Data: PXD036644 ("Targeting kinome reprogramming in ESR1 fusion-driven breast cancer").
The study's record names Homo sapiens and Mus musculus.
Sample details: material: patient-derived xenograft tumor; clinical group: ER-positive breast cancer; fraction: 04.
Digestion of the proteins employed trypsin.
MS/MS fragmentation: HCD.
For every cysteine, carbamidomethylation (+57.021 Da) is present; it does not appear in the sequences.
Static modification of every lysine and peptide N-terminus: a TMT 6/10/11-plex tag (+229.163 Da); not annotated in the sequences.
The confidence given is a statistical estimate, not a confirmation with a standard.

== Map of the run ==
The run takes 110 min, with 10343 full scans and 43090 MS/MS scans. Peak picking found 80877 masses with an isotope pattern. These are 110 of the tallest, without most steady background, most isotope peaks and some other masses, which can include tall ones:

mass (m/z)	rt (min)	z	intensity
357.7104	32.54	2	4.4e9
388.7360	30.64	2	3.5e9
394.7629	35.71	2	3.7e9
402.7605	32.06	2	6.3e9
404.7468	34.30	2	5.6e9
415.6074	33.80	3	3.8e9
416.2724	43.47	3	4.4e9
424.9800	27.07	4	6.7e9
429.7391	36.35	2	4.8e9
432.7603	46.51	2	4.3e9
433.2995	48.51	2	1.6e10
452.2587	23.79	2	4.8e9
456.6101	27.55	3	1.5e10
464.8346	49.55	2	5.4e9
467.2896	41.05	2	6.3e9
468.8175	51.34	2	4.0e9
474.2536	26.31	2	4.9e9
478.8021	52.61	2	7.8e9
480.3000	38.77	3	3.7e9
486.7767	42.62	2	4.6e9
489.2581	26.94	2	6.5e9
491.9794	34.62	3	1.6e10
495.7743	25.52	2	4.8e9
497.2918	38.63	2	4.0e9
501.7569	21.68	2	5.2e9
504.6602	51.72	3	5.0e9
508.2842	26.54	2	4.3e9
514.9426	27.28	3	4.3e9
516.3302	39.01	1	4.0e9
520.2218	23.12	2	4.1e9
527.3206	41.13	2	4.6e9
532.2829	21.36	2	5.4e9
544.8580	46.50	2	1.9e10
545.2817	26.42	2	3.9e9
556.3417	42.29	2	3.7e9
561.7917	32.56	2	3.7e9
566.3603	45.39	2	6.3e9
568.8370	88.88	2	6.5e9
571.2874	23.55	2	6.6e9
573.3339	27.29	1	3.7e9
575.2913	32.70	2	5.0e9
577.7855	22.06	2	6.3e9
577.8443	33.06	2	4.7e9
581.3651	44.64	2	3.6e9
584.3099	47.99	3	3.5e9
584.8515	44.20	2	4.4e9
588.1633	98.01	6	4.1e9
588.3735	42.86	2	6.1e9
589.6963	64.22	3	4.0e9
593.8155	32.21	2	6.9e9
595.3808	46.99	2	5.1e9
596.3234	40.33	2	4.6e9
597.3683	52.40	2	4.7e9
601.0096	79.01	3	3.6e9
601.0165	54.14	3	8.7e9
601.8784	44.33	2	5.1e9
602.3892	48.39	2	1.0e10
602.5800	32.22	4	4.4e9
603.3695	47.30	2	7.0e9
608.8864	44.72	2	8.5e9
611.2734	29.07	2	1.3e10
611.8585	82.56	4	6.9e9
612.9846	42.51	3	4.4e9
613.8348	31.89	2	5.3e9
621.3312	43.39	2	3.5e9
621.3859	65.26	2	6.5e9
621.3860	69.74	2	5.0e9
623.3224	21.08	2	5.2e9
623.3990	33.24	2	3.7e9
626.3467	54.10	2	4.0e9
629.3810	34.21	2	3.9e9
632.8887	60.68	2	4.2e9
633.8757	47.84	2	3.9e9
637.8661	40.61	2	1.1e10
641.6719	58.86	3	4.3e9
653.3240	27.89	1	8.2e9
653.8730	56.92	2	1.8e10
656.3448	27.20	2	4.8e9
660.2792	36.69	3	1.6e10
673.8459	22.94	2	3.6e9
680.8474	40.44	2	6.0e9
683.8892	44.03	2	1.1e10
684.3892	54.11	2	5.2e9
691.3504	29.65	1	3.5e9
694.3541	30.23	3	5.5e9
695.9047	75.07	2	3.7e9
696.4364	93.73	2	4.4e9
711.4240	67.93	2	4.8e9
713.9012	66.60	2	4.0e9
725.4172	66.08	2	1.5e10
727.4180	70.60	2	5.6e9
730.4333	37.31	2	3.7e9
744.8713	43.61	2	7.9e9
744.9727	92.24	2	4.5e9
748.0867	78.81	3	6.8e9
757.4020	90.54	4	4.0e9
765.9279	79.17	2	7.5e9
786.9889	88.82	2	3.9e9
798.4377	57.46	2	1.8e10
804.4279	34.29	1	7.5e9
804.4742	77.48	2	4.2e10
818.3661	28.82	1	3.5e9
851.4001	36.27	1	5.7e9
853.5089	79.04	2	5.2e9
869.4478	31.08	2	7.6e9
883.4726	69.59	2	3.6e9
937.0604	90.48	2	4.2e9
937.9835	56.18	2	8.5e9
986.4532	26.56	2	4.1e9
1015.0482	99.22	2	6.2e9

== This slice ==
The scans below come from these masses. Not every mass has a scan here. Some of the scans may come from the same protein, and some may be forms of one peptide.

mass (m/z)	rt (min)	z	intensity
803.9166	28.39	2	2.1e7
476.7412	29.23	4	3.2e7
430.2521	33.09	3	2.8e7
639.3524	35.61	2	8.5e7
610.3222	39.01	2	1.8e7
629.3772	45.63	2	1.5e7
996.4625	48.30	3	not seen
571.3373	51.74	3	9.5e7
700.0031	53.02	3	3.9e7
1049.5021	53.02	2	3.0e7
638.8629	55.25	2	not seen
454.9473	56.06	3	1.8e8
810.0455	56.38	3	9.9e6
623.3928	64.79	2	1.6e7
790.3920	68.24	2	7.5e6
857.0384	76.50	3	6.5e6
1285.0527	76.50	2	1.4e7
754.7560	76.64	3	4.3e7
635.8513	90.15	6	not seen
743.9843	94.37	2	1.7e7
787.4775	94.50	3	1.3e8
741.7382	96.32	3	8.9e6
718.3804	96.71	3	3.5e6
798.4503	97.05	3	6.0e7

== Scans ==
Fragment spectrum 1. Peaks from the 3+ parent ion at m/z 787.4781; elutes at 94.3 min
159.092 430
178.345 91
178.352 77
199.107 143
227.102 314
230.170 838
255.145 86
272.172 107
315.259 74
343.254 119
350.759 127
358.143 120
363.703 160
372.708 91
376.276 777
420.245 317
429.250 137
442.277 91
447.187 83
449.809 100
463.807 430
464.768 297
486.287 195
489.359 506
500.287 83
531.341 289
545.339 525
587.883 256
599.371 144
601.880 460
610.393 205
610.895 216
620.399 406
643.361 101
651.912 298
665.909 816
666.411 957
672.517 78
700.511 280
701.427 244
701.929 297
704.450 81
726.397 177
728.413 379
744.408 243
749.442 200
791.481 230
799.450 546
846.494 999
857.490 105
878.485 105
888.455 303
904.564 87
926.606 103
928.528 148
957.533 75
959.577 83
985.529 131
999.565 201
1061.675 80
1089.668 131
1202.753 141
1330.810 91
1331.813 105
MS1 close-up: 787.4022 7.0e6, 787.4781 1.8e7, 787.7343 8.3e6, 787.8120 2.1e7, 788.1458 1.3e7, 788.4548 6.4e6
Rank 1: LKPEYLQALPEMLK (0.99)
From: Glutathione S-transferase Mu 2 (GSTM2, P28161, Homo sapiens)
Peak identities:
159.092 430 none
178.345 91 none
178.352 77 none
199.107 143 int. PE-CO
227.102 314 int. PE
230.170 838 whole tag
255.145 86 none
272.172 107 none
315.259 74 a1
343.254 119 b1
350.759 127 b2(2+)
358.143 120 int. PEM
363.703 160 none
372.708 91 none
376.276 777 y1
420.245 317 none
429.250 137 none
442.277 91 none
447.187 83 none
449.809 100 none
463.807 430 b4(2+)
464.768 297 none
486.287 195 none
489.359 506 y2
500.287 83 none
531.341 289 none
545.339 525 b5(2+)
587.883 256 none
599.371 144 none
601.880 460 b6(2+)
610.393 205 none
610.895 216 none
620.399 406 y3
643.361 101 none
651.912 298 none
665.909 816 b7(2+)
666.411 957 b7(2+) iso1
672.517 78 a2
700.511 280 b2
701.427 244 b8(2+)
701.929 297 b8(2+) iso1
704.450 81 none
726.397 177 none
728.413 379 none
744.408 243 none
749.442 200 y4
791.481 230 none
799.450 546 none
846.494 999 y5
857.490 105 none
878.485 105 none
888.455 303 none
904.564 87 none
926.606 103 b4
928.528 148 none
957.533 75 none
959.577 83 y6
985.529 131 none
999.565 201 none
1061.675 80 a5
1089.668 131 b5
1202.753 141 b6
1330.810 91 b7
1331.813 105 b7 iso1

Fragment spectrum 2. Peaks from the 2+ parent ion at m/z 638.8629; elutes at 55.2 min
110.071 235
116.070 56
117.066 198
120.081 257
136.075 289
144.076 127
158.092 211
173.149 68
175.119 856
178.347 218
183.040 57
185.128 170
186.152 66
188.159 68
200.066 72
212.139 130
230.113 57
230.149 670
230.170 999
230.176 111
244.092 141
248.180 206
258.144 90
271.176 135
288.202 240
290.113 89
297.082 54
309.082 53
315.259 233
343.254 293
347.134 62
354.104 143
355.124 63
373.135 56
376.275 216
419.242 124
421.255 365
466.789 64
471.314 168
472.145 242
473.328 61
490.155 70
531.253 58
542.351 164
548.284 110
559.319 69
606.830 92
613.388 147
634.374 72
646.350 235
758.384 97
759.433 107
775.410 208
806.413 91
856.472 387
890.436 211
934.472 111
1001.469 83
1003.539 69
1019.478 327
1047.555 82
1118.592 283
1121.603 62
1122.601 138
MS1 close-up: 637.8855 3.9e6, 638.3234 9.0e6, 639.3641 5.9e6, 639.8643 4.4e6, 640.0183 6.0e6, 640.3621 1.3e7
Rank 1: LQAAQDFVR (0.99)
From: Inter-alpha-trypsin inhibitor heavy chain H1 (Itih1, Q61702, Mus musculus)
Peak identities:
110.071 235 none
116.070 56 none
117.066 198 none
120.081 257 imm(F)
136.075 289 none
144.076 127 none
158.092 211 y1-NH3
173.149 68 none
175.119 856 y1
178.347 218 none
183.040 57 none
185.128 170 none
186.152 66 none
188.159 68 none
200.066 72 none
212.139 130 none
230.113 57 none
230.149 670 none
230.170 999 whole tag
230.176 111 none
244.092 141 none
248.180 206 none
258.144 90 none
271.176 135 none
288.202 240 none
290.113 89 none
297.082 54 none
309.082 53 none
315.259 233 a1
343.254 293 b1
347.134 62 none
354.104 143 none
355.124 63 none
373.135 56 none
376.275 216 none
419.242 124 none
421.255 365 y3
466.789 64 none
471.314 168 b2
472.145 242 none
473.328 61 none
490.155 70 none
531.253 58 none
542.351 164 b3
548.284 110 none
559.319 69 none
606.830 92 none
613.388 147 b4
634.374 72 none
646.350 235 none
758.384 97 none
759.433 107 none
775.410 208 none
806.413 91 y7
856.472 387 b6
890.436 211 none
934.472 111 y8
1001.469 83 none
1003.539 69 b7
1019.478 327 none
1047.555 82 none
1118.592 283 none
1121.603 62 none
1122.601 138 none

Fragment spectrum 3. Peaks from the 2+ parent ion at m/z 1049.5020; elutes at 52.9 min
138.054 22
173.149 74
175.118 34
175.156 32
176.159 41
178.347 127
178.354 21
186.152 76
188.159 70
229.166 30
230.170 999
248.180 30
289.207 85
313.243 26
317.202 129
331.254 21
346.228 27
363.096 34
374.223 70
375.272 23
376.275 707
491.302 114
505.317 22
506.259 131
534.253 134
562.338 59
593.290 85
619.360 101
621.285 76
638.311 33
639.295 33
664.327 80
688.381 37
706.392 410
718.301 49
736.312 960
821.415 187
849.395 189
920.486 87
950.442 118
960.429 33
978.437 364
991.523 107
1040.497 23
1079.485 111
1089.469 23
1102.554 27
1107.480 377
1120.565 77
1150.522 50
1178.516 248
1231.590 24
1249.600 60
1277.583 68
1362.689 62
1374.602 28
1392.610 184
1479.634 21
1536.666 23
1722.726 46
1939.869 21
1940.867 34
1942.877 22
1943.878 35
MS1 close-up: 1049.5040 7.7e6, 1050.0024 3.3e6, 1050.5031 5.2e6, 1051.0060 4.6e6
Rank 1: SGCSDLEEAVDSGADK (0.99)
From: Golgi-specific brefeldin A-resistance guanine nucleotide exchange factor 1 (GBF1, Q92538, Homo sapiens)
Peak identities:
138.054 22 none
173.149 74 none
175.118 34 none
175.156 32 none
176.159 41 none
178.347 127 none
178.354 21 none
186.152 76 none
188.159 70 none
229.166 30 none
230.170 999 whole tag
248.180 30 none
289.207 85 a1
313.243 26 none
317.202 129 b1
331.254 21 none
346.228 27 a2
363.096 34 int. CSD
374.223 70 b2
375.272 23 none
376.275 707 y1
491.302 114 y2
505.317 22 none
506.259 131 a3
534.253 134 b3
562.338 59 y3
593.290 85 a4
619.360 101 y4
621.285 76 b4
638.311 33 none
639.295 33 none
664.327 80 none
688.381 37 y5-H2O
706.392 410 y5
718.301 49 b5-H2O
736.312 960 b5
821.415 187 y6
849.395 189 b6
920.486 87 y7
950.442 118 a7
960.429 33 b7-H2O
978.437 364 b7
991.523 107 y8
1040.497 23 prec-H2O(2+)
1079.485 111 a8
1089.469 23 b8-H2O
1102.554 27 y9-H2O
1107.480 377 b8
1120.565 77 y9
1150.522 50 a9
1178.516 248 b9
1231.590 24 y10-H2O
1249.600 60 y10
1277.583 68 b10
1362.689 62 y11
1374.602 28 b11-H2O
1392.610 184 b11
1479.634 21 b12
1536.666 23 b13
1722.726 46 b15
1939.869 21 none
1940.867 34 none
1942.877 22 none
1943.878 35 none

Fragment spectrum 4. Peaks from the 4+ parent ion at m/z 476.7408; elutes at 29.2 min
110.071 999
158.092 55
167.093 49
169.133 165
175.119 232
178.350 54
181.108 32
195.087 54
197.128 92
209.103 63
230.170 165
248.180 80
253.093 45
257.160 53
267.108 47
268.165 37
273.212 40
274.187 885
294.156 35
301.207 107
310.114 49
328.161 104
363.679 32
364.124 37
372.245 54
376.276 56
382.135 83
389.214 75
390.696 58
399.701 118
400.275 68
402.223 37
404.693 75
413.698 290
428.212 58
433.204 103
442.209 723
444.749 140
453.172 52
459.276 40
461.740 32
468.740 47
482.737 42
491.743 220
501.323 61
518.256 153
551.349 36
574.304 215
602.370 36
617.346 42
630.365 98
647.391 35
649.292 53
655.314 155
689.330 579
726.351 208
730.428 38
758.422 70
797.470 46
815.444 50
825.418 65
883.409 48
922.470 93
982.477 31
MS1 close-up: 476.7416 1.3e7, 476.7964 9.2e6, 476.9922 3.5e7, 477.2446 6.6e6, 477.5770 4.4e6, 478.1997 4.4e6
Rank 1: AASDDHGVPVAHEDVR (0.99)
From: Inactive carboxypeptidase-like protein X2 (Cpxm2, Q9D2L5, Mus musculus)
Peak identities:
110.071 999 imm(H)
158.092 55 y1-NH3
167.093 49 int. HG-CO
169.133 165 int. VP-CO
175.119 232 y1
178.350 54 none
181.108 32 int. AH-CO
195.087 54 int. HG
197.128 92 int. VP
209.103 63 int. AH
230.170 165 whole tag
248.180 80 none
253.093 45 int. DH
257.160 53 y2-NH3
267.108 47 int. HE
268.165 37 int. PVA
273.212 40 a1
274.187 885 y2
294.156 35 int. HGV
301.207 107 b1
310.114 49 int. DHG
328.161 104 y5(2+)
363.679 32 y6(2+)
364.124 37 int. HED-H2O
372.245 54 b2
376.276 56 none
382.135 83 int. HED
389.214 75 y3
390.696 58 none
399.701 118 none
400.275 68 none
402.223 37 none
404.693 75 b6-H2O(2+)
413.698 290 b6(2+)
428.212 58 none
433.204 103 b7-H2O(2+)
442.209 723 b7(2+)
444.749 140 none
453.172 52 int. AHED
459.276 40 b3
461.740 32 y8(2+)
468.740 47 none
482.737 42 b8-H2O(2+)
491.743 220 b8(2+)
501.323 61 none
518.256 153 y4
551.349 36 none
574.304 215 b4
602.370 36 none
617.346 42 none
630.365 98 none
647.391 35 none
649.292 53 int. PVAHED
655.314 155 y5
689.330 579 b5
726.351 208 y6
730.428 38 none
758.422 70 none
797.470 46 none
815.444 50 none
825.418 65 y7
883.409 48 b7
922.470 93 y8
982.477 31 b8

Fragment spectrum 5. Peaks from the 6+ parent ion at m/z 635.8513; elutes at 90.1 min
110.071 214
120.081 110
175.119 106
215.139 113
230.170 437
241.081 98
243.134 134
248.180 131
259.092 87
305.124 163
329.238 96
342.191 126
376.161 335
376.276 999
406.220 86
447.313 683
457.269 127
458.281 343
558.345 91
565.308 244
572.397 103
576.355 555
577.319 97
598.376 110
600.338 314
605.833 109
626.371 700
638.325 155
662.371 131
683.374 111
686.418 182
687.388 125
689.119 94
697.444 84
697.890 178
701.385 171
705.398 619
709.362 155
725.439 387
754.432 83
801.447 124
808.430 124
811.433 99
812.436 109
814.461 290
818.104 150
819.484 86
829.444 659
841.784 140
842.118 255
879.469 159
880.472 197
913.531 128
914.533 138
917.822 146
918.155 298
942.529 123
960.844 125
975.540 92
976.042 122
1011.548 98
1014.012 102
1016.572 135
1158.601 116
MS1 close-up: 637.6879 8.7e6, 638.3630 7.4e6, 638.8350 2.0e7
Rank 1: VEPAVPGHHGLALGNSALHHLDALDQLLEEAK (0.99)
From: ADP-ribosylation factor-binding protein GGA3 (GGA3, Q9NZ52, Homo sapiens)
Peak identities:
110.071 214 imm(H)
120.081 110 none
175.119 106 none
215.139 113 int. LE-CO
230.170 437 whole tag
241.081 98 int. EE-H2O
243.134 134 int. LE
248.180 131 none
259.092 87 int. EE
305.124 163 none
329.238 96 b1
342.191 126 none
376.161 335 none
376.276 999 y1
406.220 86 none
447.313 683 y2
457.269 127 none
458.281 343 b2
558.345 91 y3-H2O
565.308 244 none
572.397 103 none
576.355 555 y3
577.319 97 b9(2+)
598.376 110 a4
600.338 314 none
605.833 109 b10(2+)
626.371 700 b4
638.325 155 none
662.371 131 b11(2+)
683.374 111 none
686.418 182 none
687.388 125 y4-H2O
689.119 94 none
697.444 84 a5
697.890 178 b12(2+)
701.385 171 none
705.398 619 y4
709.362 155 none
725.439 387 b5
754.432 83 b13(2+)
801.447 124 none
808.430 124 none
811.433 99 none
812.436 109 none
814.461 290 none
818.104 150 b22(3+)
819.484 86 none
829.444 659 none
841.784 140 b23(3+)
842.118 255 b23(3+) iso1
879.469 159 none
880.472 197 none
913.531 128 none
914.533 138 y6-NH3
917.822 146 b25(3+)
918.155 298 b25(3+) iso1
942.529 123 none
960.844 125 none
975.540 92 b18(2+)
976.042 122 b18(2+) iso1
1011.548 98 none
1014.012 102 none
1016.572 135 b8
1158.601 116 none

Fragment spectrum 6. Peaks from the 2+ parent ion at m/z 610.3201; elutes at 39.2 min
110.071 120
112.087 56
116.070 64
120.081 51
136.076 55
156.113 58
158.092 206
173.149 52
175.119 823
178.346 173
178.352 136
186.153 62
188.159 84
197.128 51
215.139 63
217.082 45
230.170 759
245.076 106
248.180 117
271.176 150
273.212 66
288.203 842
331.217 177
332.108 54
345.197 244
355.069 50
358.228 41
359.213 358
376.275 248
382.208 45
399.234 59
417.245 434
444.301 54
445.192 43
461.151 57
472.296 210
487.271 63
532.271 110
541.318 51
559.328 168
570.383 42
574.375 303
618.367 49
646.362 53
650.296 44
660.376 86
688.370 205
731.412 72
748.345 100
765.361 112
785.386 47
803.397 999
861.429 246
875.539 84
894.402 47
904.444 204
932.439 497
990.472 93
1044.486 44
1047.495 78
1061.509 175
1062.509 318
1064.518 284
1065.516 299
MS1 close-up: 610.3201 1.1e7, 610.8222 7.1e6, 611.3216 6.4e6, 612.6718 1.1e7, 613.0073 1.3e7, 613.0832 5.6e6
Rank 1: ELSEDEIR (0.99)
From: 52 kDa repressor of the inhibitor of the protein kinase (THAP12, O43422, Homo sapiens)
Peak identities:
110.071 120 none
112.087 56 imm(R-NH3)
116.070 64 none
120.081 51 none
136.076 55 none
156.113 58 none
158.092 206 y1-NH3
173.149 52 none
175.119 823 y1
178.346 173 none
178.352 136 none
186.153 62 none
188.159 84 none
197.128 51 none
215.139 63 none
217.082 45 int. SE
230.170 759 whole tag
245.076 106 int. ED
248.180 117 none
271.176 150 y2-NH3
273.212 66 none
288.203 842 y2
331.217 177 a1
332.108 54 int. SED
345.197 244 none
355.069 50 none
358.228 41 none
359.213 358 b1
376.275 248 none
382.208 45 none
399.234 59 y3-H2O
417.245 434 y3
444.301 54 a2
445.192 43 int. LSED
461.151 57 int. SEDE
472.296 210 b2
487.271 63 none
532.271 110 y4
541.318 51 b3-H2O
559.328 168 b3
570.383 42 none
574.375 303 none
618.367 49 none
646.362 53 none
650.296 44 none
660.376 86 a4
688.370 205 b4
731.412 72 none
748.345 100 y6
765.361 112 none
785.386 47 b5-H2O
803.397 999 b5
861.429 246 y7
875.539 84 none
894.402 47 none
904.444 204 a6
932.439 497 b6
990.472 93 none
1044.486 44 none
1047.495 78 none
1061.509 175 none
1062.509 318 none
1064.518 284 none
1065.516 299 none

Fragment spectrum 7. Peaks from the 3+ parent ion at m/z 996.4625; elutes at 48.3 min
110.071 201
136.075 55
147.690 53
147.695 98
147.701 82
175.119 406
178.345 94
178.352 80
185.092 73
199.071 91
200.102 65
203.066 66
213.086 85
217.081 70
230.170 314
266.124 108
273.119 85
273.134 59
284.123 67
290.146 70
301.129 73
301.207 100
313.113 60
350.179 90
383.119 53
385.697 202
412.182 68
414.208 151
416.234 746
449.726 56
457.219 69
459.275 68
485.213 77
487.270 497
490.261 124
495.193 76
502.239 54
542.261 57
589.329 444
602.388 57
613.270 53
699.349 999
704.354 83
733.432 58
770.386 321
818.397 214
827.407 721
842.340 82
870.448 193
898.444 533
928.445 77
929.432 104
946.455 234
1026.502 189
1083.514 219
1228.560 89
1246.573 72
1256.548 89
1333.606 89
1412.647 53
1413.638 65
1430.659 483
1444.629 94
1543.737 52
Rank 1: ADAPDAGAQSDSELPSYHQNDVSLDR (0.99)
From: Golgi-specific brefeldin A-resistance guanine nucleotide exchange factor 1 (GBF1, Q92538, Homo sapiens)
Peak identities:
110.071 201 imm(H)
136.075 55 imm(Y)
147.690 53 none
147.695 98 none
147.701 82 none
175.119 406 y1
178.345 94 none
178.352 80 none
185.092 73 int. PS
199.071 91 int. SE-H2O
200.102 65 int. AQ
203.066 66 int. SD
213.086 85 int. PD
217.081 70 int. SE
230.170 314 whole tag
266.124 108 int. HQ
273.119 85 y2-NH3
273.134 59 int. YH-CO
284.123 67 int. DAP
290.146 70 y2
301.129 73 int. YH
301.207 100 b1
313.113 60 none
350.179 90 none
383.119 53 none
385.697 202 none
412.182 68 int. PDAGA
414.208 151 none
416.234 746 b2
449.726 56 none
457.219 69 none
459.275 68 a3
485.213 77 int. PSYH
487.270 497 b3
490.261 124 y4
495.193 76 int. HQND
502.239 54 none
542.261 57 y9(2+)
589.329 444 y5
602.388 57 none
613.270 53 int. PSYHQ
699.349 999 b5
704.354 83 y6
733.432 58 none
770.386 321 b6
818.397 214 y7
827.407 721 b7
842.340 82 none
870.448 193 a8
898.444 533 b8
928.445 77 y8-H2O
929.432 104 y8-NH3
946.455 234 y8
1026.502 189 b9
1083.514 219 y9
1228.560 89 b11
1246.573 72 y10
1256.548 89 none
1333.606 89 y11
1412.647 53 y12-H2O
1413.638 65 y12-NH3
1430.659 483 y12
1444.629 94 b13
1543.737 52 y13

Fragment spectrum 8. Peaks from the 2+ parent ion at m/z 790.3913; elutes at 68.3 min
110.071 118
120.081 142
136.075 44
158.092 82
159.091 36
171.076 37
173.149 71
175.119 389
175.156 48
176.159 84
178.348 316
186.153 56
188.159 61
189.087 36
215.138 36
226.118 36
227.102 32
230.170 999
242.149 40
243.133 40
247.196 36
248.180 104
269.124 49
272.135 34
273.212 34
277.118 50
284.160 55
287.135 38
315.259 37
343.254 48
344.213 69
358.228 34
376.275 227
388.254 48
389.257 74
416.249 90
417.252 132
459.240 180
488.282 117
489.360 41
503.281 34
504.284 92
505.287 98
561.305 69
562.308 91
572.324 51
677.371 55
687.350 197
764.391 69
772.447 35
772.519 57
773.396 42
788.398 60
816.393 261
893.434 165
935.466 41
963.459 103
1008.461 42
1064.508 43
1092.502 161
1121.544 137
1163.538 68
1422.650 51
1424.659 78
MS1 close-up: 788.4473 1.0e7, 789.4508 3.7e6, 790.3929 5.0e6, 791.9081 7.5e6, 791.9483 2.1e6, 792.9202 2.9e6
Rank 1: NDLDEFEALER (0.99)
From: Centromere-associated protein E (CENPE, Q02224, Homo sapiens)
Peak identities:
110.071 118 none
120.081 142 imm(F)
136.075 44 none
158.092 82 y1-NH3
159.091 36 none
171.076 37 none
173.149 71 none
175.119 389 y1
175.156 48 none
176.159 84 none
178.348 316 none
186.153 56 none
188.159 61 none
189.087 36 none
215.138 36 none
226.118 36 none
227.102 32 none
230.170 999 whole tag
242.149 40 none
243.133 40 none
247.196 36 none
248.180 104 none
269.124 49 none
272.135 34 none
273.212 34 none
277.118 50 none
284.160 55 none
287.135 38 y2-NH3
315.259 37 none
343.254 48 none
344.213 69 b1
358.228 34 none
376.275 227 none
388.254 48 none
389.257 74 none
416.249 90 none
417.252 132 none
459.240 180 b2
488.282 117 y4
489.360 41 none
503.281 34 none
504.284 92 none
505.287 98 none
561.305 69 none
562.308 91 none
572.324 51 b3
677.371 55 none
687.350 197 b4
764.391 69 y6
772.447 35 none
772.519 57 none
773.396 42 none
788.398 60 a5
816.393 261 b5
893.434 165 y7
935.466 41 a6
963.459 103 b6
1008.461 42 y8
1064.508 43 a7
1092.502 161 b7
1121.544 137 y9
1163.538 68 b8
1422.650 51 none
1424.659 78 none

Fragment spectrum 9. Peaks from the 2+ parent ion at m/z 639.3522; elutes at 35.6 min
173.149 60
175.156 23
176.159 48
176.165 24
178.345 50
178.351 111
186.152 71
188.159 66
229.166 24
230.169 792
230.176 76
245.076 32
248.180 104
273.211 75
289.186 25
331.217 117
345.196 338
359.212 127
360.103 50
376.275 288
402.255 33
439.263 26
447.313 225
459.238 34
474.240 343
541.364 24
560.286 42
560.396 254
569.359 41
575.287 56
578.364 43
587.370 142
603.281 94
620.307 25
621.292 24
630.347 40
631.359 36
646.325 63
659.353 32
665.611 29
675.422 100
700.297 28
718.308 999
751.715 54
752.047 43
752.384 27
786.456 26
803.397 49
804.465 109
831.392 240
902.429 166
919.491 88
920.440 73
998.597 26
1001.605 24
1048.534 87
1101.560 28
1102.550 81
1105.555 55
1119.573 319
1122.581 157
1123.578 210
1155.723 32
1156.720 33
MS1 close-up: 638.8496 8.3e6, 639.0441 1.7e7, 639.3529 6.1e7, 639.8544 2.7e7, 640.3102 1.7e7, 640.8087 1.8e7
Rank 1: EDEDIAK (0.99)
From: Signal transducing adapter molecule 2 (STAM2, O75886, Homo sapiens)
Peak identities:
173.149 60 none
175.156 23 none
176.159 48 none
176.165 24 none
178.345 50 none
178.351 111 none
186.152 71 none
188.159 66 none
229.166 24 none
230.169 792 whole tag
230.176 76 none
245.076 32 int. DE
248.180 104 none
273.211 75 none
289.186 25 none
331.217 117 a1
345.196 338 none
359.212 127 b1
360.103 50 int. DED
376.275 288 y1
402.255 33 none
439.263 26 none
447.313 225 y2
459.238 34 none
474.240 343 b2
541.364 24 none
560.286 42 none
560.396 254 y3
569.359 41 none
575.287 56 a3
578.364 43 none
587.370 142 none
603.281 94 b3
620.307 25 none
621.292 24 none
630.347 40 prec-H2O(2+)
631.359 36 none
646.325 63 none
659.353 32 none
665.611 29 none
675.422 100 y4
700.297 28 b4-H2O
718.308 999 b4
751.715 54 none
752.047 43 none
752.384 27 none
786.456 26 y5-H2O
803.397 49 a5
804.465 109 y5
831.392 240 b5
902.429 166 b6
919.491 88 y6
920.440 73 none
998.597 26 none
1001.605 24 none
1048.534 87 none
1101.560 28 none
1102.550 81 none
1105.555 55 none
1119.573 319 none
1122.581 157 none
1123.578 210 none
1155.723 32 none
1156.720 33 none

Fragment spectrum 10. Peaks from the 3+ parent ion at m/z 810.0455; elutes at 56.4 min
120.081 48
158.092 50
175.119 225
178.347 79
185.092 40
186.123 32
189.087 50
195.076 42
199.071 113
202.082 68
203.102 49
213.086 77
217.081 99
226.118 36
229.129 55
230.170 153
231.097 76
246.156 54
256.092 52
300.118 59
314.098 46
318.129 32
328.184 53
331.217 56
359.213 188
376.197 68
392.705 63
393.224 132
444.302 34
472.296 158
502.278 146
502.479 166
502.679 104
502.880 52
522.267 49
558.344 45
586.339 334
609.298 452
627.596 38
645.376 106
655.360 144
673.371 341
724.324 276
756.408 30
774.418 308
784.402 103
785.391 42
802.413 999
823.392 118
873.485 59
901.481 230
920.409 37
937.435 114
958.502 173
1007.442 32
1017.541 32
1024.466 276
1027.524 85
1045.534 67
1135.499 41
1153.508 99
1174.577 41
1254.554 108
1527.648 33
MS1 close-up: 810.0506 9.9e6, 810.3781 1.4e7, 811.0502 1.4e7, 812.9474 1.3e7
Rank 1: ELNSEVGSETESNVDSEFAR (0.99)
From: Dystrobrevin alpha (DTNA, Q9Y4J8, Homo sapiens)
Peak identities:
120.081 48 imm(F)
158.092 50 y1-NH3
175.119 225 y1
178.347 79 none
185.092 40 none
186.123 32 none
189.087 50 int. SE-CO
195.076 42 none
199.071 113 int. SE-H2O
202.082 68 int. NS
203.102 49 int. ET-CO
213.086 77 int. ET-H2O
217.081 99 int. SE
226.118 36 none
229.129 55 y2-NH3
230.170 153 whole tag
231.097 76 int. ET
246.156 54 y2
256.092 52 none
300.118 59 int. SET-H2O
314.098 46 none
318.129 32 int. SET
328.184 53 none
331.217 56 a1
359.213 188 b1
376.197 68 y3-NH3
392.705 63 none
393.224 132 y3
444.302 34 a2
472.296 158 b2
502.278 146 none
502.479 166 none
502.679 104 none
502.880 52 none
522.267 49 y4
558.344 45 a3
586.339 334 b3
609.298 452 y5
627.596 38 none
645.376 106 a4
655.360 144 b4-H2O
673.371 341 b4
724.324 276 y6
756.408 30 none
774.418 308 a5
784.402 103 b5-H2O
785.391 42 b5-NH3
802.413 999 b5
823.392 118 y7
873.485 59 a6
901.481 230 b6
920.409 37 y8-NH3
937.435 114 y8
958.502 173 b7
1007.442 32 y9-NH3
1017.541 32 a8
1024.466 276 y9
1027.524 85 b8-H2O
1045.534 67 b8
1135.499 41 y10-H2O
1153.508 99 y10
1174.577 41 b9
1254.554 108 y11
1527.648 33 y14

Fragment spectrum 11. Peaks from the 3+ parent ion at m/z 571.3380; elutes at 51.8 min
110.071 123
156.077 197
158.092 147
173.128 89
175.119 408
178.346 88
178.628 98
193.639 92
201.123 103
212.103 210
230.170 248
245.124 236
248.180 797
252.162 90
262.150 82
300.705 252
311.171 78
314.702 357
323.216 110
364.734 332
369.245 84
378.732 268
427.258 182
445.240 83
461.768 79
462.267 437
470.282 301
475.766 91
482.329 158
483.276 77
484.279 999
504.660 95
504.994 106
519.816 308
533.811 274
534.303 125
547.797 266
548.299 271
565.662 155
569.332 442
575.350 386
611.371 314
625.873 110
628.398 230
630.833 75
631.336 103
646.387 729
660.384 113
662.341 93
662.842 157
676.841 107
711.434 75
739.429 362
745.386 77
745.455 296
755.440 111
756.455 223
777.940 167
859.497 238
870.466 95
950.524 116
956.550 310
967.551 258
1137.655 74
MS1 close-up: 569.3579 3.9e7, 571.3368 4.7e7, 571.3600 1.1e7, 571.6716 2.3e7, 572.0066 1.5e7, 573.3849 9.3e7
Rank 1: RLEQPNVAISLSR (0.99)
From: H-2 class II histocompatibility antigen, A-D beta chain (H2-Ab1, P01921, Mus musculus)
Peak identities:
110.071 123 none
156.077 197 none
158.092 147 y1-NH3
173.128 89 int. IS-CO
175.119 408 y1
178.346 88 none
178.628 98 none
193.639 92 b1(2+)
201.123 103 int. IS
212.103 210 int. PN
230.170 248 whole tag
245.124 236 y2-NH3
248.180 797 none
252.162 90 none
262.150 82 y2
300.705 252 none
311.171 78 int. PNV
314.702 357 b3(2+)
323.216 110 none
364.734 332 none
369.245 84 none
378.732 268 b4(2+)
427.258 182 b5(2+)
445.240 83 y4-NH3
461.768 79 none
462.267 437 y4
470.282 301 none
475.766 91 b6-NH3(2+)
482.329 158 b2-NH3
483.276 77 none
484.279 999 b6(2+)
504.660 95 none
504.994 106 none
519.816 308 none
533.811 274 b7(2+)
534.303 125 none
547.797 266 none
548.299 271 none
565.662 155 prec-NH3(3+)
569.332 442 b8(2+)
575.350 386 y5
611.371 314 b3-NH3
625.873 110 b9(2+)
628.398 230 b3
630.833 75 none
631.336 103 none
646.387 729 y6
660.384 113 b10-H2O(2+)
662.341 93 none
662.842 157 none
676.841 107 none
711.434 75 none
739.429 362 b4-NH3
745.386 77 none
745.455 296 y7
755.440 111 none
756.455 223 b4
777.940 167 none
859.497 238 y8
870.466 95 none
950.524 116 b6-NH3
956.550 310 y9
967.551 258 b6
1137.655 74 b8

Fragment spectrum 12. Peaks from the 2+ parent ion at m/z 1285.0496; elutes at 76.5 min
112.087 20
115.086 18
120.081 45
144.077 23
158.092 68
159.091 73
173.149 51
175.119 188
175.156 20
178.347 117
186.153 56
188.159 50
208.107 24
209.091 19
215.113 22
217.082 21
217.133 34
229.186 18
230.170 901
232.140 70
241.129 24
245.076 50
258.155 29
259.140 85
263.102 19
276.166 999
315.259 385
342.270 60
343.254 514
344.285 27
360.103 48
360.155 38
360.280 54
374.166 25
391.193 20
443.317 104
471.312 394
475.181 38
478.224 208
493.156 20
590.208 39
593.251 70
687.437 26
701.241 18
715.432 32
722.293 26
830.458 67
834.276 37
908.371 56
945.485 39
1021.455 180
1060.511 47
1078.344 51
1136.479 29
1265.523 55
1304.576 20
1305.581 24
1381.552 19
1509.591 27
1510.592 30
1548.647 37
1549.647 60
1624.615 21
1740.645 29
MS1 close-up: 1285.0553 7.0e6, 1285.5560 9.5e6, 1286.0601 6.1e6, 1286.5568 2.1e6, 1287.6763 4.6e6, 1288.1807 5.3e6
Rank 1: IQPFDDDEDEDIWEDSDTR (0.99)
From: Serine/threonine-protein phosphatase 6 regulatory subunit 2 (PPP6R2, O75170, Homo sapiens)
Peak identities:
112.087 20 imm(R-NH3)
115.086 18 none
120.081 45 imm(F)
144.077 23 none
158.092 68 y1-NH3
159.091 73 imm(W)
173.149 51 none
175.119 188 y1
175.156 20 none
178.347 117 none
186.153 56 none
188.159 50 none
208.107 24 none
209.091 19 none
215.113 22 none
217.082 21 int. DT
217.133 34 none
229.186 18 none
230.170 901 whole tag
232.140 70 none
241.129 24 none
245.076 50 int. DE
258.155 29 y2-H2O
259.140 85 y2-NH3
263.102 19 int. FD
276.166 999 y2
315.259 385 a1
342.270 60 none
343.254 514 b1
344.285 27 none
360.103 48 int. DDE
360.155 38 int. PFD
360.280 54 none
374.166 25 y3-NH3
391.193 20 y3
443.317 104 a2
471.312 394 b2
475.181 38 int. PFDD
478.224 208 y4
493.156 20 int. FDDD
590.208 39 int. PFDDD
593.251 70 y5
687.437 26 a4
701.241 18 none
715.432 32 b4
722.293 26 y6
830.458 67 b5
834.276 37 none
908.371 56 y7
945.485 39 b6
1021.455 180 y8
1060.511 47 b7
1078.344 51 none
1136.479 29 y9
1265.523 55 y10
1304.576 20 b9
1305.581 24 b9 iso1
1381.552 19 none
1509.591 27 y12
1510.592 30 y12 iso1
1548.647 37 b11
1549.647 60 b11 iso1
1624.615 21 y13
1740.645 29 none

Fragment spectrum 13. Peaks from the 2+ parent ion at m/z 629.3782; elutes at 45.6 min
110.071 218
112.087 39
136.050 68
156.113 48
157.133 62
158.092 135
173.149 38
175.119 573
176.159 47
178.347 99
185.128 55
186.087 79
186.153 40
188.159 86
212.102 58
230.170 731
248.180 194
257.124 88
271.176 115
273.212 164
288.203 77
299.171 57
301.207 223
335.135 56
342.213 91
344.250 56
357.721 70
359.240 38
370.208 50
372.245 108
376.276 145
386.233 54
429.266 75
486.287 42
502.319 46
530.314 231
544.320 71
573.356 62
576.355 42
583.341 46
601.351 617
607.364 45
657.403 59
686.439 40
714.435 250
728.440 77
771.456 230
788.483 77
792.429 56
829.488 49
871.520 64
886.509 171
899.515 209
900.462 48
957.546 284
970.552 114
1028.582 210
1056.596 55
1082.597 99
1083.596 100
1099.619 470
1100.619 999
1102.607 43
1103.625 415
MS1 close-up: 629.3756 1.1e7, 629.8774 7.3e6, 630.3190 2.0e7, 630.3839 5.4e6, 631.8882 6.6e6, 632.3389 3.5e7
Rank 1: AAGTALGQALR (0.99)
From: Embryonal Fyn-associated substrate (EFS, O43281, Homo sapiens)
Peak identities:
110.071 218 none
112.087 39 imm(R-NH3)
136.050 68 none
156.113 48 none
157.133 62 int. AL-CO
158.092 135 y1-NH3
173.149 38 none
175.119 573 y1
176.159 47 none
178.347 99 none
185.128 55 int. AL
186.087 79 int. GQ
186.153 40 none
188.159 86 none
212.102 58 none
230.170 731 whole tag
248.180 194 none
257.124 88 int. GQA
271.176 115 y2-NH3
273.212 164 a1
288.203 77 y2
299.171 57 int. LGQ
301.207 223 b1
335.135 56 none
342.213 91 y3-NH3
344.250 56 a2
357.721 70 none
359.240 38 y3
370.208 50 int. ALGQ
372.245 108 b2
376.276 145 none
386.233 54 none
429.266 75 b3
486.287 42 none
502.319 46 a4
530.314 231 b4
544.320 71 y5
573.356 62 a5
576.355 42 none
583.341 46 b5-H2O
601.351 617 b5
607.364 45 none
657.403 59 y6
686.439 40 a6
714.435 250 b6
728.440 77 y7
771.456 230 b7
788.483 77 none
792.429 56 none
829.488 49 y8
871.520 64 a8
886.509 171 y9
899.515 209 b8
900.462 48 none
957.546 284 y10
970.552 114 b9
1028.582 210 none
1056.596 55 none
1082.597 99 none
1083.596 100 none
1099.619 470 none
1100.619 999 none
1102.607 43 none
1103.625 415 none

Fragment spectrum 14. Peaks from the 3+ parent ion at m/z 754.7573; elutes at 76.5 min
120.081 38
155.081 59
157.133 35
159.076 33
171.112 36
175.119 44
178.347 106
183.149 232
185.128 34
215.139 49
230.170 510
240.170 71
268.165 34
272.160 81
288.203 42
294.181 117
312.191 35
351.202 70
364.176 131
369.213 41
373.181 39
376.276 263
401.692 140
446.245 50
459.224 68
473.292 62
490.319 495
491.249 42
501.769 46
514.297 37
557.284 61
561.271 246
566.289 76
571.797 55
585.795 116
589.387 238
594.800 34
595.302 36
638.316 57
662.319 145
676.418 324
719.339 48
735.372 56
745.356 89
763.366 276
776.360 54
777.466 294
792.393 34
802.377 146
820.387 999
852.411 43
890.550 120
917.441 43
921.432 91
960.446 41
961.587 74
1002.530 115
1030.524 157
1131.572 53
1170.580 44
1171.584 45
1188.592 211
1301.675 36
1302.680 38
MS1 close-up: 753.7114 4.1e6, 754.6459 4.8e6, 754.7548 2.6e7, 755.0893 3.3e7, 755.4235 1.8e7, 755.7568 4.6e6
Rank 1: SEDTTGPITGLALTSVNK (0.99)
From: Golgi-specific brefeldin A-resistance guanine nucleotide exchange factor 1 (GBF1, Q92538, Homo sapiens)
Peak identities:
120.081 38 none
155.081 59 int. GP
157.133 35 int. LA-CO
159.076 33 int. TG
171.112 36 int. GL
175.119 44 none
178.347 106 none
183.149 232 none
185.128 34 int. LA
215.139 49 int. IT
230.170 510 whole tag
240.170 71 none
268.165 34 int. GPI
272.160 81 int. ITG
288.203 42 none
294.181 117 int. PIT-H2O
312.191 35 int. PIT
351.202 70 none
364.176 131 none
369.213 41 int. TGPI
373.181 39 none
376.276 263 y1
401.692 140 none
446.245 50 b2
459.224 68 none
473.292 62 y2-NH3
490.319 495 y2
491.249 42 none
501.769 46 none
514.297 37 none
557.284 61 none
561.271 246 b3
566.289 76 none
571.797 55 none
585.795 116 none
589.387 238 y3
594.800 34 none
595.302 36 none
638.316 57 none
662.319 145 b4
676.418 324 y4
719.339 48 none
735.372 56 a5
745.356 89 b5-H2O
763.366 276 b5
776.360 54 none
777.466 294 y5
792.393 34 a6
802.377 146 b6-H2O
820.387 999 b6
852.411 43 none
890.550 120 y6
917.441 43 b7
921.432 91 none
960.446 41 none
961.587 74 y7
1002.530 115 a8
1030.524 157 b8
1131.572 53 b9
1170.580 44 b10-H2O
1171.584 45 b10-H2O iso1
1188.592 211 b10
1301.675 36 b11
1302.680 38 b11 iso1

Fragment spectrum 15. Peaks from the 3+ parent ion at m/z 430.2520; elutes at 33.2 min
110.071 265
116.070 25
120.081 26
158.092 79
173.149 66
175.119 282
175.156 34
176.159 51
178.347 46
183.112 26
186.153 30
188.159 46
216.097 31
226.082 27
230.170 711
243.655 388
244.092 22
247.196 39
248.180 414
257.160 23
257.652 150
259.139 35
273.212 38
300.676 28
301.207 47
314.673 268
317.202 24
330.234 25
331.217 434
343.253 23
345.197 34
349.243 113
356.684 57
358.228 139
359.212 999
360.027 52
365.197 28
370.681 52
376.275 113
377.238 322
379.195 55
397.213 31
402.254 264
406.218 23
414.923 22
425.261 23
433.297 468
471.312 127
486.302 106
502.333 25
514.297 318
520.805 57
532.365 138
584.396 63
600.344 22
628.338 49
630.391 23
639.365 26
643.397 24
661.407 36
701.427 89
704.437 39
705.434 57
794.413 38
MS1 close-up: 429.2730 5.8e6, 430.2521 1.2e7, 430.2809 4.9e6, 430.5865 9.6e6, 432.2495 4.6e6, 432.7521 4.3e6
Rank 1: FHNEVGK (0.99)
From: ADP-ribosylation factor-binding protein GGA3 (GGA3, Q9NZ52, Homo sapiens)
Peak identities:
110.071 265 imm(H)
116.070 25 none
120.081 26 imm(F)
158.092 79 none
173.149 66 none
175.119 282 none
175.156 34 none
176.159 51 none
178.347 46 none
183.112 26 none
186.153 30 none
188.159 46 none
216.097 31 none
226.082 27 none
230.170 711 whole tag
243.655 388 none
244.092 22 none
247.196 39 none
248.180 414 none
257.160 23 none
257.652 150 b2(2+)
259.139 35 none
273.212 38 none
300.676 28 none
301.207 47 none
314.673 268 b3(2+)
317.202 24 none
330.234 25 none
331.217 434 none
343.253 23 none
345.197 34 none
349.243 113 a1
356.684 57 none
358.228 139 none
359.212 999 none
360.027 52 none
365.197 28 none
370.681 52 b4-NH3(2+)
376.275 113 y1
377.238 322 b1
379.195 55 b4(2+)
397.213 31 none
402.254 264 none
406.218 23 none
414.923 22 none
425.261 23 none
433.297 468 y2
471.312 127 none
486.302 106 a2
502.333 25 none
514.297 318 b2
520.805 57 none
532.365 138 y3
584.396 63 none
600.344 22 a3
628.338 49 b3
630.391 23 none
639.365 26 none
643.397 24 y4-H2O
661.407 36 y4
701.427 89 none
704.437 39 none
705.434 57 none
794.413 38 none

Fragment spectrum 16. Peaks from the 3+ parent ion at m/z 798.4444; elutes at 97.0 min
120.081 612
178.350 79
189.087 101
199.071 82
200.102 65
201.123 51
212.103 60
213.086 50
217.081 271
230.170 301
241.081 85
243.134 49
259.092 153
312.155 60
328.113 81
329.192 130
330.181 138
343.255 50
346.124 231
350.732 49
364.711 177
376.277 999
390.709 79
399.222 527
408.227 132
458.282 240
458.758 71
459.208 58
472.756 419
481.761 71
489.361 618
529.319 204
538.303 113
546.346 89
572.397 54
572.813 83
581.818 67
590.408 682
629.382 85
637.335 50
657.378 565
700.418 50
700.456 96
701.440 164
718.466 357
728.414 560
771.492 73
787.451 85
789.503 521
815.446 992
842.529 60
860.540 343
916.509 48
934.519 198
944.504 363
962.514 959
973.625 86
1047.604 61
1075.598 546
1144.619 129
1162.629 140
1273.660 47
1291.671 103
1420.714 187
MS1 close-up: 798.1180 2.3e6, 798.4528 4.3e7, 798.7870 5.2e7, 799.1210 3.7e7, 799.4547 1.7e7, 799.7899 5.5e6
Rank 1: LDAQASFLSEELAAQTIK (0.99)
From: Inter-alpha-trypsin inhibitor heavy chain H1 (Itih1, Q61702, Mus musculus)
Peak identities:
120.081 612 imm(F)
178.350 79 none
189.087 101 int. SE-CO
199.071 82 int. SE-H2O
200.102 65 int. AQ
201.123 51 int. LS
212.103 60 none
213.086 50 none
217.081 271 int. SE
230.170 301 whole tag
241.081 85 int. EE-H2O
243.134 49 int. EL
259.092 153 int. EE
312.155 60 none
328.113 81 int. SEE-H2O
329.192 130 none
330.181 138 none
343.255 50 b1
346.124 231 int. SEE
350.732 49 y4-H2O(2+)
364.711 177 none
376.277 999 y1
390.709 79 none
399.222 527 none
408.227 132 none
458.282 240 b2
458.758 71 none
459.208 58 int. LSEE
472.756 419 none
481.761 71 none
489.361 618 y2
529.319 204 b3
538.303 113 none
546.346 89 none
572.397 54 y3-H2O
572.813 83 none
581.818 67 none
590.408 682 y3
629.382 85 a4
637.335 50 none
657.378 565 b4
700.418 50 a5
700.456 96 y4-H2O
701.440 164 y4-NH3
718.466 357 y4
728.414 560 b5
771.492 73 y5-H2O
787.451 85 a6
789.503 521 y5
815.446 992 b6
842.529 60 y6-H2O
860.540 343 y6
916.509 48 none
934.519 198 a7
944.504 363 b7-H2O
962.514 959 b7
973.625 86 y7
1047.604 61 a8
1075.598 546 b8
1144.619 129 b9-H2O
1162.629 140 b9
1273.660 47 b10-H2O
1291.671 103 b10
1420.714 187 b11

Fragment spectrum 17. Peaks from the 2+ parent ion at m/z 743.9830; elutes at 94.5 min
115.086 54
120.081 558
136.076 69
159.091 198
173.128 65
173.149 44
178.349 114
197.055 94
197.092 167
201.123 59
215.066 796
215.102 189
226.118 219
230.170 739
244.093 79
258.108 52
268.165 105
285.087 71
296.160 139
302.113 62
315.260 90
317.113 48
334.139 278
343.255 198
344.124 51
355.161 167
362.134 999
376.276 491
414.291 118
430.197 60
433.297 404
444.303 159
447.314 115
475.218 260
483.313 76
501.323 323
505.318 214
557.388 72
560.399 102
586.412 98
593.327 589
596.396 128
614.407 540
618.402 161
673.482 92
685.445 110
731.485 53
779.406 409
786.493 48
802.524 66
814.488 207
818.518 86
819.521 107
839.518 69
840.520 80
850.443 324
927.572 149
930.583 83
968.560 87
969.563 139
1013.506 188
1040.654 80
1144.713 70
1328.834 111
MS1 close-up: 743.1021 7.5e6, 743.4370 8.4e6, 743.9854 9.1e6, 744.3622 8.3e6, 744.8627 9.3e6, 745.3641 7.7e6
Rank 1: LTIQELLAK (0.99)
From: Inter-alpha-trypsin inhibitor heavy chain H1 (Itih1, Q61702, Mus musculus)
Peak identities:
115.086 54 none
120.081 558 none
136.076 69 none
159.091 198 none
173.128 65 none
173.149 44 none
178.349 114 none
197.055 94 none
197.092 167 none
201.123 59 none
215.066 796 none
215.102 189 none
226.118 219 none
230.170 739 whole tag
244.093 79 none
258.108 52 none
268.165 105 none
285.087 71 none
296.160 139 none
302.113 62 none
315.260 90 a1
317.113 48 none
334.139 278 none
343.255 198 b1
344.124 51 none
355.161 167 none
362.134 999 none
376.276 491 y1
414.291 118 none
430.197 60 none
433.297 404 none
444.303 159 b2
447.314 115 y2
475.218 260 none
483.313 76 none
501.323 323 none
505.318 214 none
557.388 72 b3
560.399 102 y3
586.412 98 none
593.327 589 none
596.396 128 none
614.407 540 none
618.402 161 none
673.482 92 y4
685.445 110 b4
731.485 53 none
779.406 409 none
786.493 48 a5
802.524 66 y5
814.488 207 b5
818.518 86 none
819.521 107 none
839.518 69 none
840.520 80 none
850.443 324 none
927.572 149 b6
930.583 83 y6
968.560 87 none
969.563 139 none
1013.506 188 none
1040.654 80 b7
1144.713 70 y8
1328.834 111 none

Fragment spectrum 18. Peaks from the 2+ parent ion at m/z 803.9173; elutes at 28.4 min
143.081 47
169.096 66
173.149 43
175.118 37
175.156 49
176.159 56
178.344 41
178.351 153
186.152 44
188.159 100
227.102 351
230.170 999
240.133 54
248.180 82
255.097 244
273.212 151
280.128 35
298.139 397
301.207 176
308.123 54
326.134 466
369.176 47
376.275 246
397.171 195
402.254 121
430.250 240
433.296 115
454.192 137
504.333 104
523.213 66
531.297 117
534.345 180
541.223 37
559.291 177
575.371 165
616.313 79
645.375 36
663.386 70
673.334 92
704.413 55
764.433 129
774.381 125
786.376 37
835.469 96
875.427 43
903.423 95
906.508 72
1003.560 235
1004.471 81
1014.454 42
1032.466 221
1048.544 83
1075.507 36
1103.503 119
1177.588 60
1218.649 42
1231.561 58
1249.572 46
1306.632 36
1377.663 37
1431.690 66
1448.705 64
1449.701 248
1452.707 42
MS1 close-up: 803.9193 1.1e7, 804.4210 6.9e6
Rank 1: AEEGGETEAQK (0.99)
From: SH3 domain-binding glutamic acid-rich protein (SH3BGR, P55822, Homo sapiens)
Peak identities:
143.081 47 none
169.096 66 none
173.149 43 none
175.118 37 none
175.156 49 none
176.159 56 none
178.344 41 none
178.351 153 none
186.152 44 none
188.159 100 none
227.102 351 none
230.170 999 whole tag
240.133 54 none
248.180 82 none
255.097 244 none
273.212 151 a1
280.128 35 none
298.139 397 none
301.207 176 b1
308.123 54 none
326.134 466 none
369.176 47 none
376.275 246 y1
397.171 195 none
402.254 121 a2
430.250 240 b2
433.296 115 none
454.192 137 none
504.333 104 y2
523.213 66 none
531.297 117 a3
534.345 180 none
541.223 37 none
559.291 177 b3
575.371 165 y3
616.313 79 b4
645.375 36 none
663.386 70 none
673.334 92 b5
704.413 55 y4
764.433 129 none
774.381 125 none
786.376 37 none
835.469 96 none
875.427 43 a7
903.423 95 b7
906.508 72 none
1003.560 235 none
1004.471 81 a8
1014.454 42 b8-H2O
1032.466 221 b8
1048.544 83 y8
1075.507 36 a9
1103.503 119 b9
1177.588 60 y9
1218.649 42 none
1231.561 58 b10
1249.572 46 none
1306.632 36 y10
1377.663 37 none
1431.690 66 none
1448.705 64 none
1449.701 248 none
1452.707 42 none

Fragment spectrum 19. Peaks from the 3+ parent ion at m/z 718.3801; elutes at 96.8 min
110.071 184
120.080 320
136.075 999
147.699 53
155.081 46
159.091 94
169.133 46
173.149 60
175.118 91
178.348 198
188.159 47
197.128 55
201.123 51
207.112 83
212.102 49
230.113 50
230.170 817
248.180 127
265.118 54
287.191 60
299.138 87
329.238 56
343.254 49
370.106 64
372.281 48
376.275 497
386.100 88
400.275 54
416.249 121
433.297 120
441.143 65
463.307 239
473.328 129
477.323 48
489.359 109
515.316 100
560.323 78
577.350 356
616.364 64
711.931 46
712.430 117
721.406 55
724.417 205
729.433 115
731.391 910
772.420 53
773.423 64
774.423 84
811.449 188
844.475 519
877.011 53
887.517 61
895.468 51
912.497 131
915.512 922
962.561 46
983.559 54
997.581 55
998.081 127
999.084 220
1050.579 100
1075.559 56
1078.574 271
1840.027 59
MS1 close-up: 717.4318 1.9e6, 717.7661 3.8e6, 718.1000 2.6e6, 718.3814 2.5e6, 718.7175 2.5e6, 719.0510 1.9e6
Rank 1: WVTDLAYYTSFNSK (0.99)
From: Centrosomal protein of 192 kDa (CEP192, Q8TEP8, Homo sapiens)
Peak identities:
110.071 184 none
120.080 320 imm(F)
136.075 999 imm(Y)
147.699 53 none
155.081 46 none
159.091 94 imm(W)
169.133 46 none
173.149 60 none
175.118 91 none
178.348 198 none
188.159 47 none
197.128 55 none
201.123 51 int. VT
207.112 83 none
212.102 49 none
230.113 50 none
230.170 817 whole tag
248.180 127 none
265.118 54 int. YT
287.191 60 none
299.138 87 none
329.238 56 none
343.254 49 none
370.106 64 none
372.281 48 none
376.275 497 y1
386.100 88 none
400.275 54 none
416.249 121 b1
433.297 120 none
441.143 65 none
463.307 239 y2
473.328 129 none
477.323 48 none
489.359 109 none
515.316 100 b2
560.323 78 y3-NH3
577.350 356 y3
616.364 64 b3
711.931 46 none
712.430 117 none
721.406 55 none
724.417 205 y4
729.433 115 none
731.391 910 b4
772.420 53 none
773.423 64 none
774.423 84 none
811.449 188 y5
844.475 519 b5
877.011 53 none
887.517 61 a6
895.468 51 y6-NH3
912.497 131 y6
915.512 922 b6
962.561 46 none
983.559 54 none
997.581 55 none
998.081 127 none
999.084 220 none
1050.579 100 a7
1075.559 56 y7
1078.574 271 b7
1840.027 59 none

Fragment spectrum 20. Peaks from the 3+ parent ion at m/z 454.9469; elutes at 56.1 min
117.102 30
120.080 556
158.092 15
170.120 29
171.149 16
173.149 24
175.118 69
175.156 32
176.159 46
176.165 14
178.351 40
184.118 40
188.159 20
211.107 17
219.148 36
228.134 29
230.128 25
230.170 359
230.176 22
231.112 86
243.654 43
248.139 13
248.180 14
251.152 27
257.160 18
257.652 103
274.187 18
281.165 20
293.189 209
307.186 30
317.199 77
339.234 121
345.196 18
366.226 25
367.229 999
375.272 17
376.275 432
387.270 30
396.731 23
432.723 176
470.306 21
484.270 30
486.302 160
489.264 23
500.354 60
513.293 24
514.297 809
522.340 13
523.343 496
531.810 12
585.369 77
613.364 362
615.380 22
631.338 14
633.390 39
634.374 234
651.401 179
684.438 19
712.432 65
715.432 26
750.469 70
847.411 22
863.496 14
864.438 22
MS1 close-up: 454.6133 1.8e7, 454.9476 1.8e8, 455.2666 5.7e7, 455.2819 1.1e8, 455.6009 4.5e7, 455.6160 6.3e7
Rank 1: HFVVQFK (0.99)
From: H-2 class II histocompatibility antigen, A-D beta chain (H2-Ab1, P01921, Mus musculus)
Peak identities:
117.102 30 none
120.080 556 imm(F)
158.092 15 none
170.120 29 none
171.149 16 none
173.149 24 none
175.118 69 none
175.156 32 none
176.159 46 none
176.165 14 none
178.351 40 none
184.118 40 b1(2+)
188.159 20 none
211.107 17 none
219.148 36 none
228.134 29 int. VQ
230.128 25 none
230.170 359 whole tag
230.176 22 none
231.112 86 none
243.654 43 none
248.139 13 none
248.180 14 none
251.152 27 none
257.160 18 none
257.652 103 b2(2+)
274.187 18 none
281.165 20 none
293.189 209 none
307.186 30 b3(2+)
317.199 77 none
339.234 121 a1
345.196 18 none
366.226 25 none
367.229 999 b1
375.272 17 none
376.275 432 y1
387.270 30 none
396.731 23 none
432.723 176 none
470.306 21 none
484.270 30 none
486.302 160 a2
489.264 23 none
500.354 60 none
513.293 24 none
514.297 809 b2
522.340 13 none
523.343 496 y2
531.810 12 none
585.369 77 a3
613.364 362 b3
615.380 22 none
631.338 14 none
633.390 39 y3-H2O
634.374 234 y3-NH3
651.401 179 y3
684.438 19 a4
712.432 65 b4
715.432 26 none
750.469 70 y4
847.411 22 none
863.496 14 none
864.438 22 none

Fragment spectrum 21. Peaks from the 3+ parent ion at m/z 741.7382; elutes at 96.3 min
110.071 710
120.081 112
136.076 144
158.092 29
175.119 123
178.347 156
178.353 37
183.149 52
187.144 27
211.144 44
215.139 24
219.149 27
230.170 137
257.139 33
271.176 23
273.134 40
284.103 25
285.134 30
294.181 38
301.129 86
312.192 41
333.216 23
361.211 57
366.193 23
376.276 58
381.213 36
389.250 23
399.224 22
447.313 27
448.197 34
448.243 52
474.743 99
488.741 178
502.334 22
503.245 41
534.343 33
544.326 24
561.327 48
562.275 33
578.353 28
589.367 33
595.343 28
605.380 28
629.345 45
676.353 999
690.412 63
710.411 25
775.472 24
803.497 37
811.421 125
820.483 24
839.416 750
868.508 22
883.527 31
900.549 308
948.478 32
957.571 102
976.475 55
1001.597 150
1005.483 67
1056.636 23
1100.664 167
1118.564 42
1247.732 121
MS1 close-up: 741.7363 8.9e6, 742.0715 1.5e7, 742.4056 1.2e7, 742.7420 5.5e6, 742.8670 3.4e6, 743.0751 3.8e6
Rank 1: MSLDYHFVTPLTSLTIR (0.99)
From: Inter-alpha-trypsin inhibitor heavy chain H1 (Itih1, Q61702, Mus musculus)
Peak identities:
110.071 710 imm(H)
120.081 112 imm(F)
136.076 144 imm(Y)
158.092 29 y1-NH3
175.119 123 y1
178.347 156 none
178.353 37 none
183.149 52 int. PL-CO
187.144 27 int. LT-CO
211.144 44 int. PL
215.139 24 int. LT
219.149 27 none
230.170 137 whole tag
257.139 33 int. HF-CO
271.176 23 y2-NH3
273.134 40 int. YH-CO
284.103 25 none
285.134 30 int. HF
294.181 38 int. TPL-H2O
301.129 86 int. YH
312.192 41 int. TPL
333.216 23 a1
361.211 57 b1
366.193 23 none
376.276 58 none
381.213 36 none
389.250 23 y3
399.224 22 int. PLTS
447.313 27 none
448.197 34 int. YHF
448.243 52 b2
474.743 99 none
488.741 178 b6(2+)
502.334 22 y4
503.245 41 none
534.343 33 none
544.326 24 none
561.327 48 b3
562.275 33 b7(2+)
578.353 28 none
589.367 33 y5
595.343 28 none
605.380 28 none
629.345 45 none
676.353 999 b4
690.412 63 y6
710.411 25 none
775.472 24 none
803.497 37 y7
811.421 125 a5
820.483 24 none
839.416 750 b5
868.508 22 none
883.527 31 y8-NH3
900.549 308 y8
948.478 32 a6
957.571 102 none
976.475 55 b6
1001.597 150 y9
1005.483 67 none
1056.636 23 none
1100.664 167 y10
1118.564 42 none
1247.732 121 y11

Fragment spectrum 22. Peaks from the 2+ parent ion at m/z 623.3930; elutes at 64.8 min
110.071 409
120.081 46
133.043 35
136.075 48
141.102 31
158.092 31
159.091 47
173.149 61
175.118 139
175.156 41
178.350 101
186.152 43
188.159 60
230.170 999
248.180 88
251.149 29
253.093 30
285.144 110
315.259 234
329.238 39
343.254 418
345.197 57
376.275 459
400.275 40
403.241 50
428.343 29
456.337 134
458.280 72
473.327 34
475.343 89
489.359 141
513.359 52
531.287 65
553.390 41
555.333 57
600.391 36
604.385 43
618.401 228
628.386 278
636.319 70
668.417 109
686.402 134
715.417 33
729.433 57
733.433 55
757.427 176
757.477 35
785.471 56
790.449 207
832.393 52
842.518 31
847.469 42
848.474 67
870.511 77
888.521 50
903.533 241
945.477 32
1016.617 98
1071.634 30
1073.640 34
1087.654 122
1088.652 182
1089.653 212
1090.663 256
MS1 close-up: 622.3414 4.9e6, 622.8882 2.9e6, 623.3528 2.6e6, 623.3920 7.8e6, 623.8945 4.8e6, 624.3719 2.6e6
Rank 1: LLGDELK (0.99)
From: Centromere-associated protein E (CENPE, Q02224, Homo sapiens)
Peak identities:
110.071 409 none
120.081 46 none
133.043 35 none
136.075 48 none
141.102 31 none
158.092 31 none
159.091 47 none
173.149 61 none
175.118 139 none
175.156 41 none
178.350 101 none
186.152 43 none
188.159 60 none
230.170 999 whole tag
248.180 88 none
251.149 29 none
253.093 30 none
285.144 110 none
315.259 234 a1
329.238 39 none
343.254 418 b1
345.197 57 none
376.275 459 y1
400.275 40 none
403.241 50 none
428.343 29 a2
456.337 134 b2
458.280 72 none
473.327 34 none
475.343 89 none
489.359 141 y2
513.359 52 b3
531.287 65 none
553.390 41 none
555.333 57 none
600.391 36 y3-H2O
604.385 43 none
618.401 228 y3
628.386 278 b4
636.319 70 none
668.417 109 none
686.402 134 none
715.417 33 y4-H2O
729.433 57 a5
733.433 55 y4
757.427 176 b5
757.477 35 none
785.471 56 none
790.449 207 y5
832.393 52 none
842.518 31 a6
847.469 42 none
848.474 67 none
870.511 77 b6
888.521 50 none
903.533 241 y6
945.477 32 none
1016.617 98 none
1071.634 30 none
1073.640 34 none
1087.654 122 none
1088.652 182 none
1089.653 212 none
1090.663 256 none

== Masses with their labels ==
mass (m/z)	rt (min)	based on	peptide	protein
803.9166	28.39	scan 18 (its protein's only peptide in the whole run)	AEEGGETEAQK	SH3BGR (rests on one peptide)
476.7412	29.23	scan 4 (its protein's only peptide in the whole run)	AASDDHGVPVAHEDVR	Cpxm2 (rests on one peptide)
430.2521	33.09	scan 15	FHNEVGK	GGA3
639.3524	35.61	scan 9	EDEDIAK	STAM2
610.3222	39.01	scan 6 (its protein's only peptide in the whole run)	ELSEDEIR	THAP12 (rests on one peptide)
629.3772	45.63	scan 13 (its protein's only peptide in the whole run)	AAGTALGQALR	EFS (rests on one peptide)
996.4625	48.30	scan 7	ADAPDAGAQSDSELPSYHQNDVSLDR	GBF1
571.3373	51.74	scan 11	RLEQPNVAISLSR	H2-Ab1
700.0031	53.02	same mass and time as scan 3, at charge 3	SGCSDLEEAVDSGADK	GBF1
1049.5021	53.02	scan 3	SGCSDLEEAVDSGADK	GBF1
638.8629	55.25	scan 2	LQAAQDFVR	Itih1
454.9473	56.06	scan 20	HFVVQFK	H2-Ab1
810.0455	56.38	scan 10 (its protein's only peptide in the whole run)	ELNSEVGSETESNVDSEFAR	DTNA (rests on one peptide)
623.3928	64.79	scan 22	LLGDELK	CENPE
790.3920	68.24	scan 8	NDLDEFEALER	CENPE
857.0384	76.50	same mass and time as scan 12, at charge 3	IQPFDDDEDEDIWEDSDTR	PPP6R2
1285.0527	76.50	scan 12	IQPFDDDEDEDIWEDSDTR	PPP6R2
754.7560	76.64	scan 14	SEDTTGPITGLALTSVNK	GBF1
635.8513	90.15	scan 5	VEPAVPGHHGLALGNSALHHLDALDQLLEEAK	GGA3
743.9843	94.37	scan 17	LTIQELLAK	Itih1
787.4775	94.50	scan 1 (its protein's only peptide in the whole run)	LKPEYLQALPEMLK	GSTM2 (rests on one peptide)
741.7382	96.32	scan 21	MSLDYHFVTPLTSLTIR	Itih1
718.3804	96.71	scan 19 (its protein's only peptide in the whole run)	WVTDLAYYTSFNSK	CEP192 (rests on one peptide)
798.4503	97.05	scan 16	LDAQASFLSEELAAQTIK	Itih1

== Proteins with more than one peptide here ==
- Scans 2, 16, 17 and 21: 4 peptides of Inter-alpha-trypsin inhibitor heavy chain H1 (Itih1, Q61702, Mus musculus). These scans cover residues 202-219, 349-357, 566-574 and 593-609 of its 907 residues.
- Scans 3, 7 and 14: 3 peptides of Golgi-specific brefeldin A-resistance guanine nucleotide exchange factor 1 (GBF1, Q92538, Homo sapiens). These scans cover residues 74-91, 660-675 and 1290-1315 of its 1860 residues.
- Scans 5 and 15: 2 peptides of ADP-ribosylation factor-binding protein GGA3 (GGA3, Q9NZ52, Homo sapiens). These scans cover residues 80-86 and 496-527 of its 723 residues.
- Scans 8 and 22: 2 peptides of Centromere-associated protein E (CENPE, Q02224, Homo sapiens). These scans cover residues 532-542 and 1089-1095 of its 2701 residues.
- Scans 11 and 20: 2 peptides of H-2 class II histocompatibility antigen, A-D beta chain (H2-Ab1, P01921, Mus musculus). These scans cover residues 33-39 and 121-133 of its 265 residues.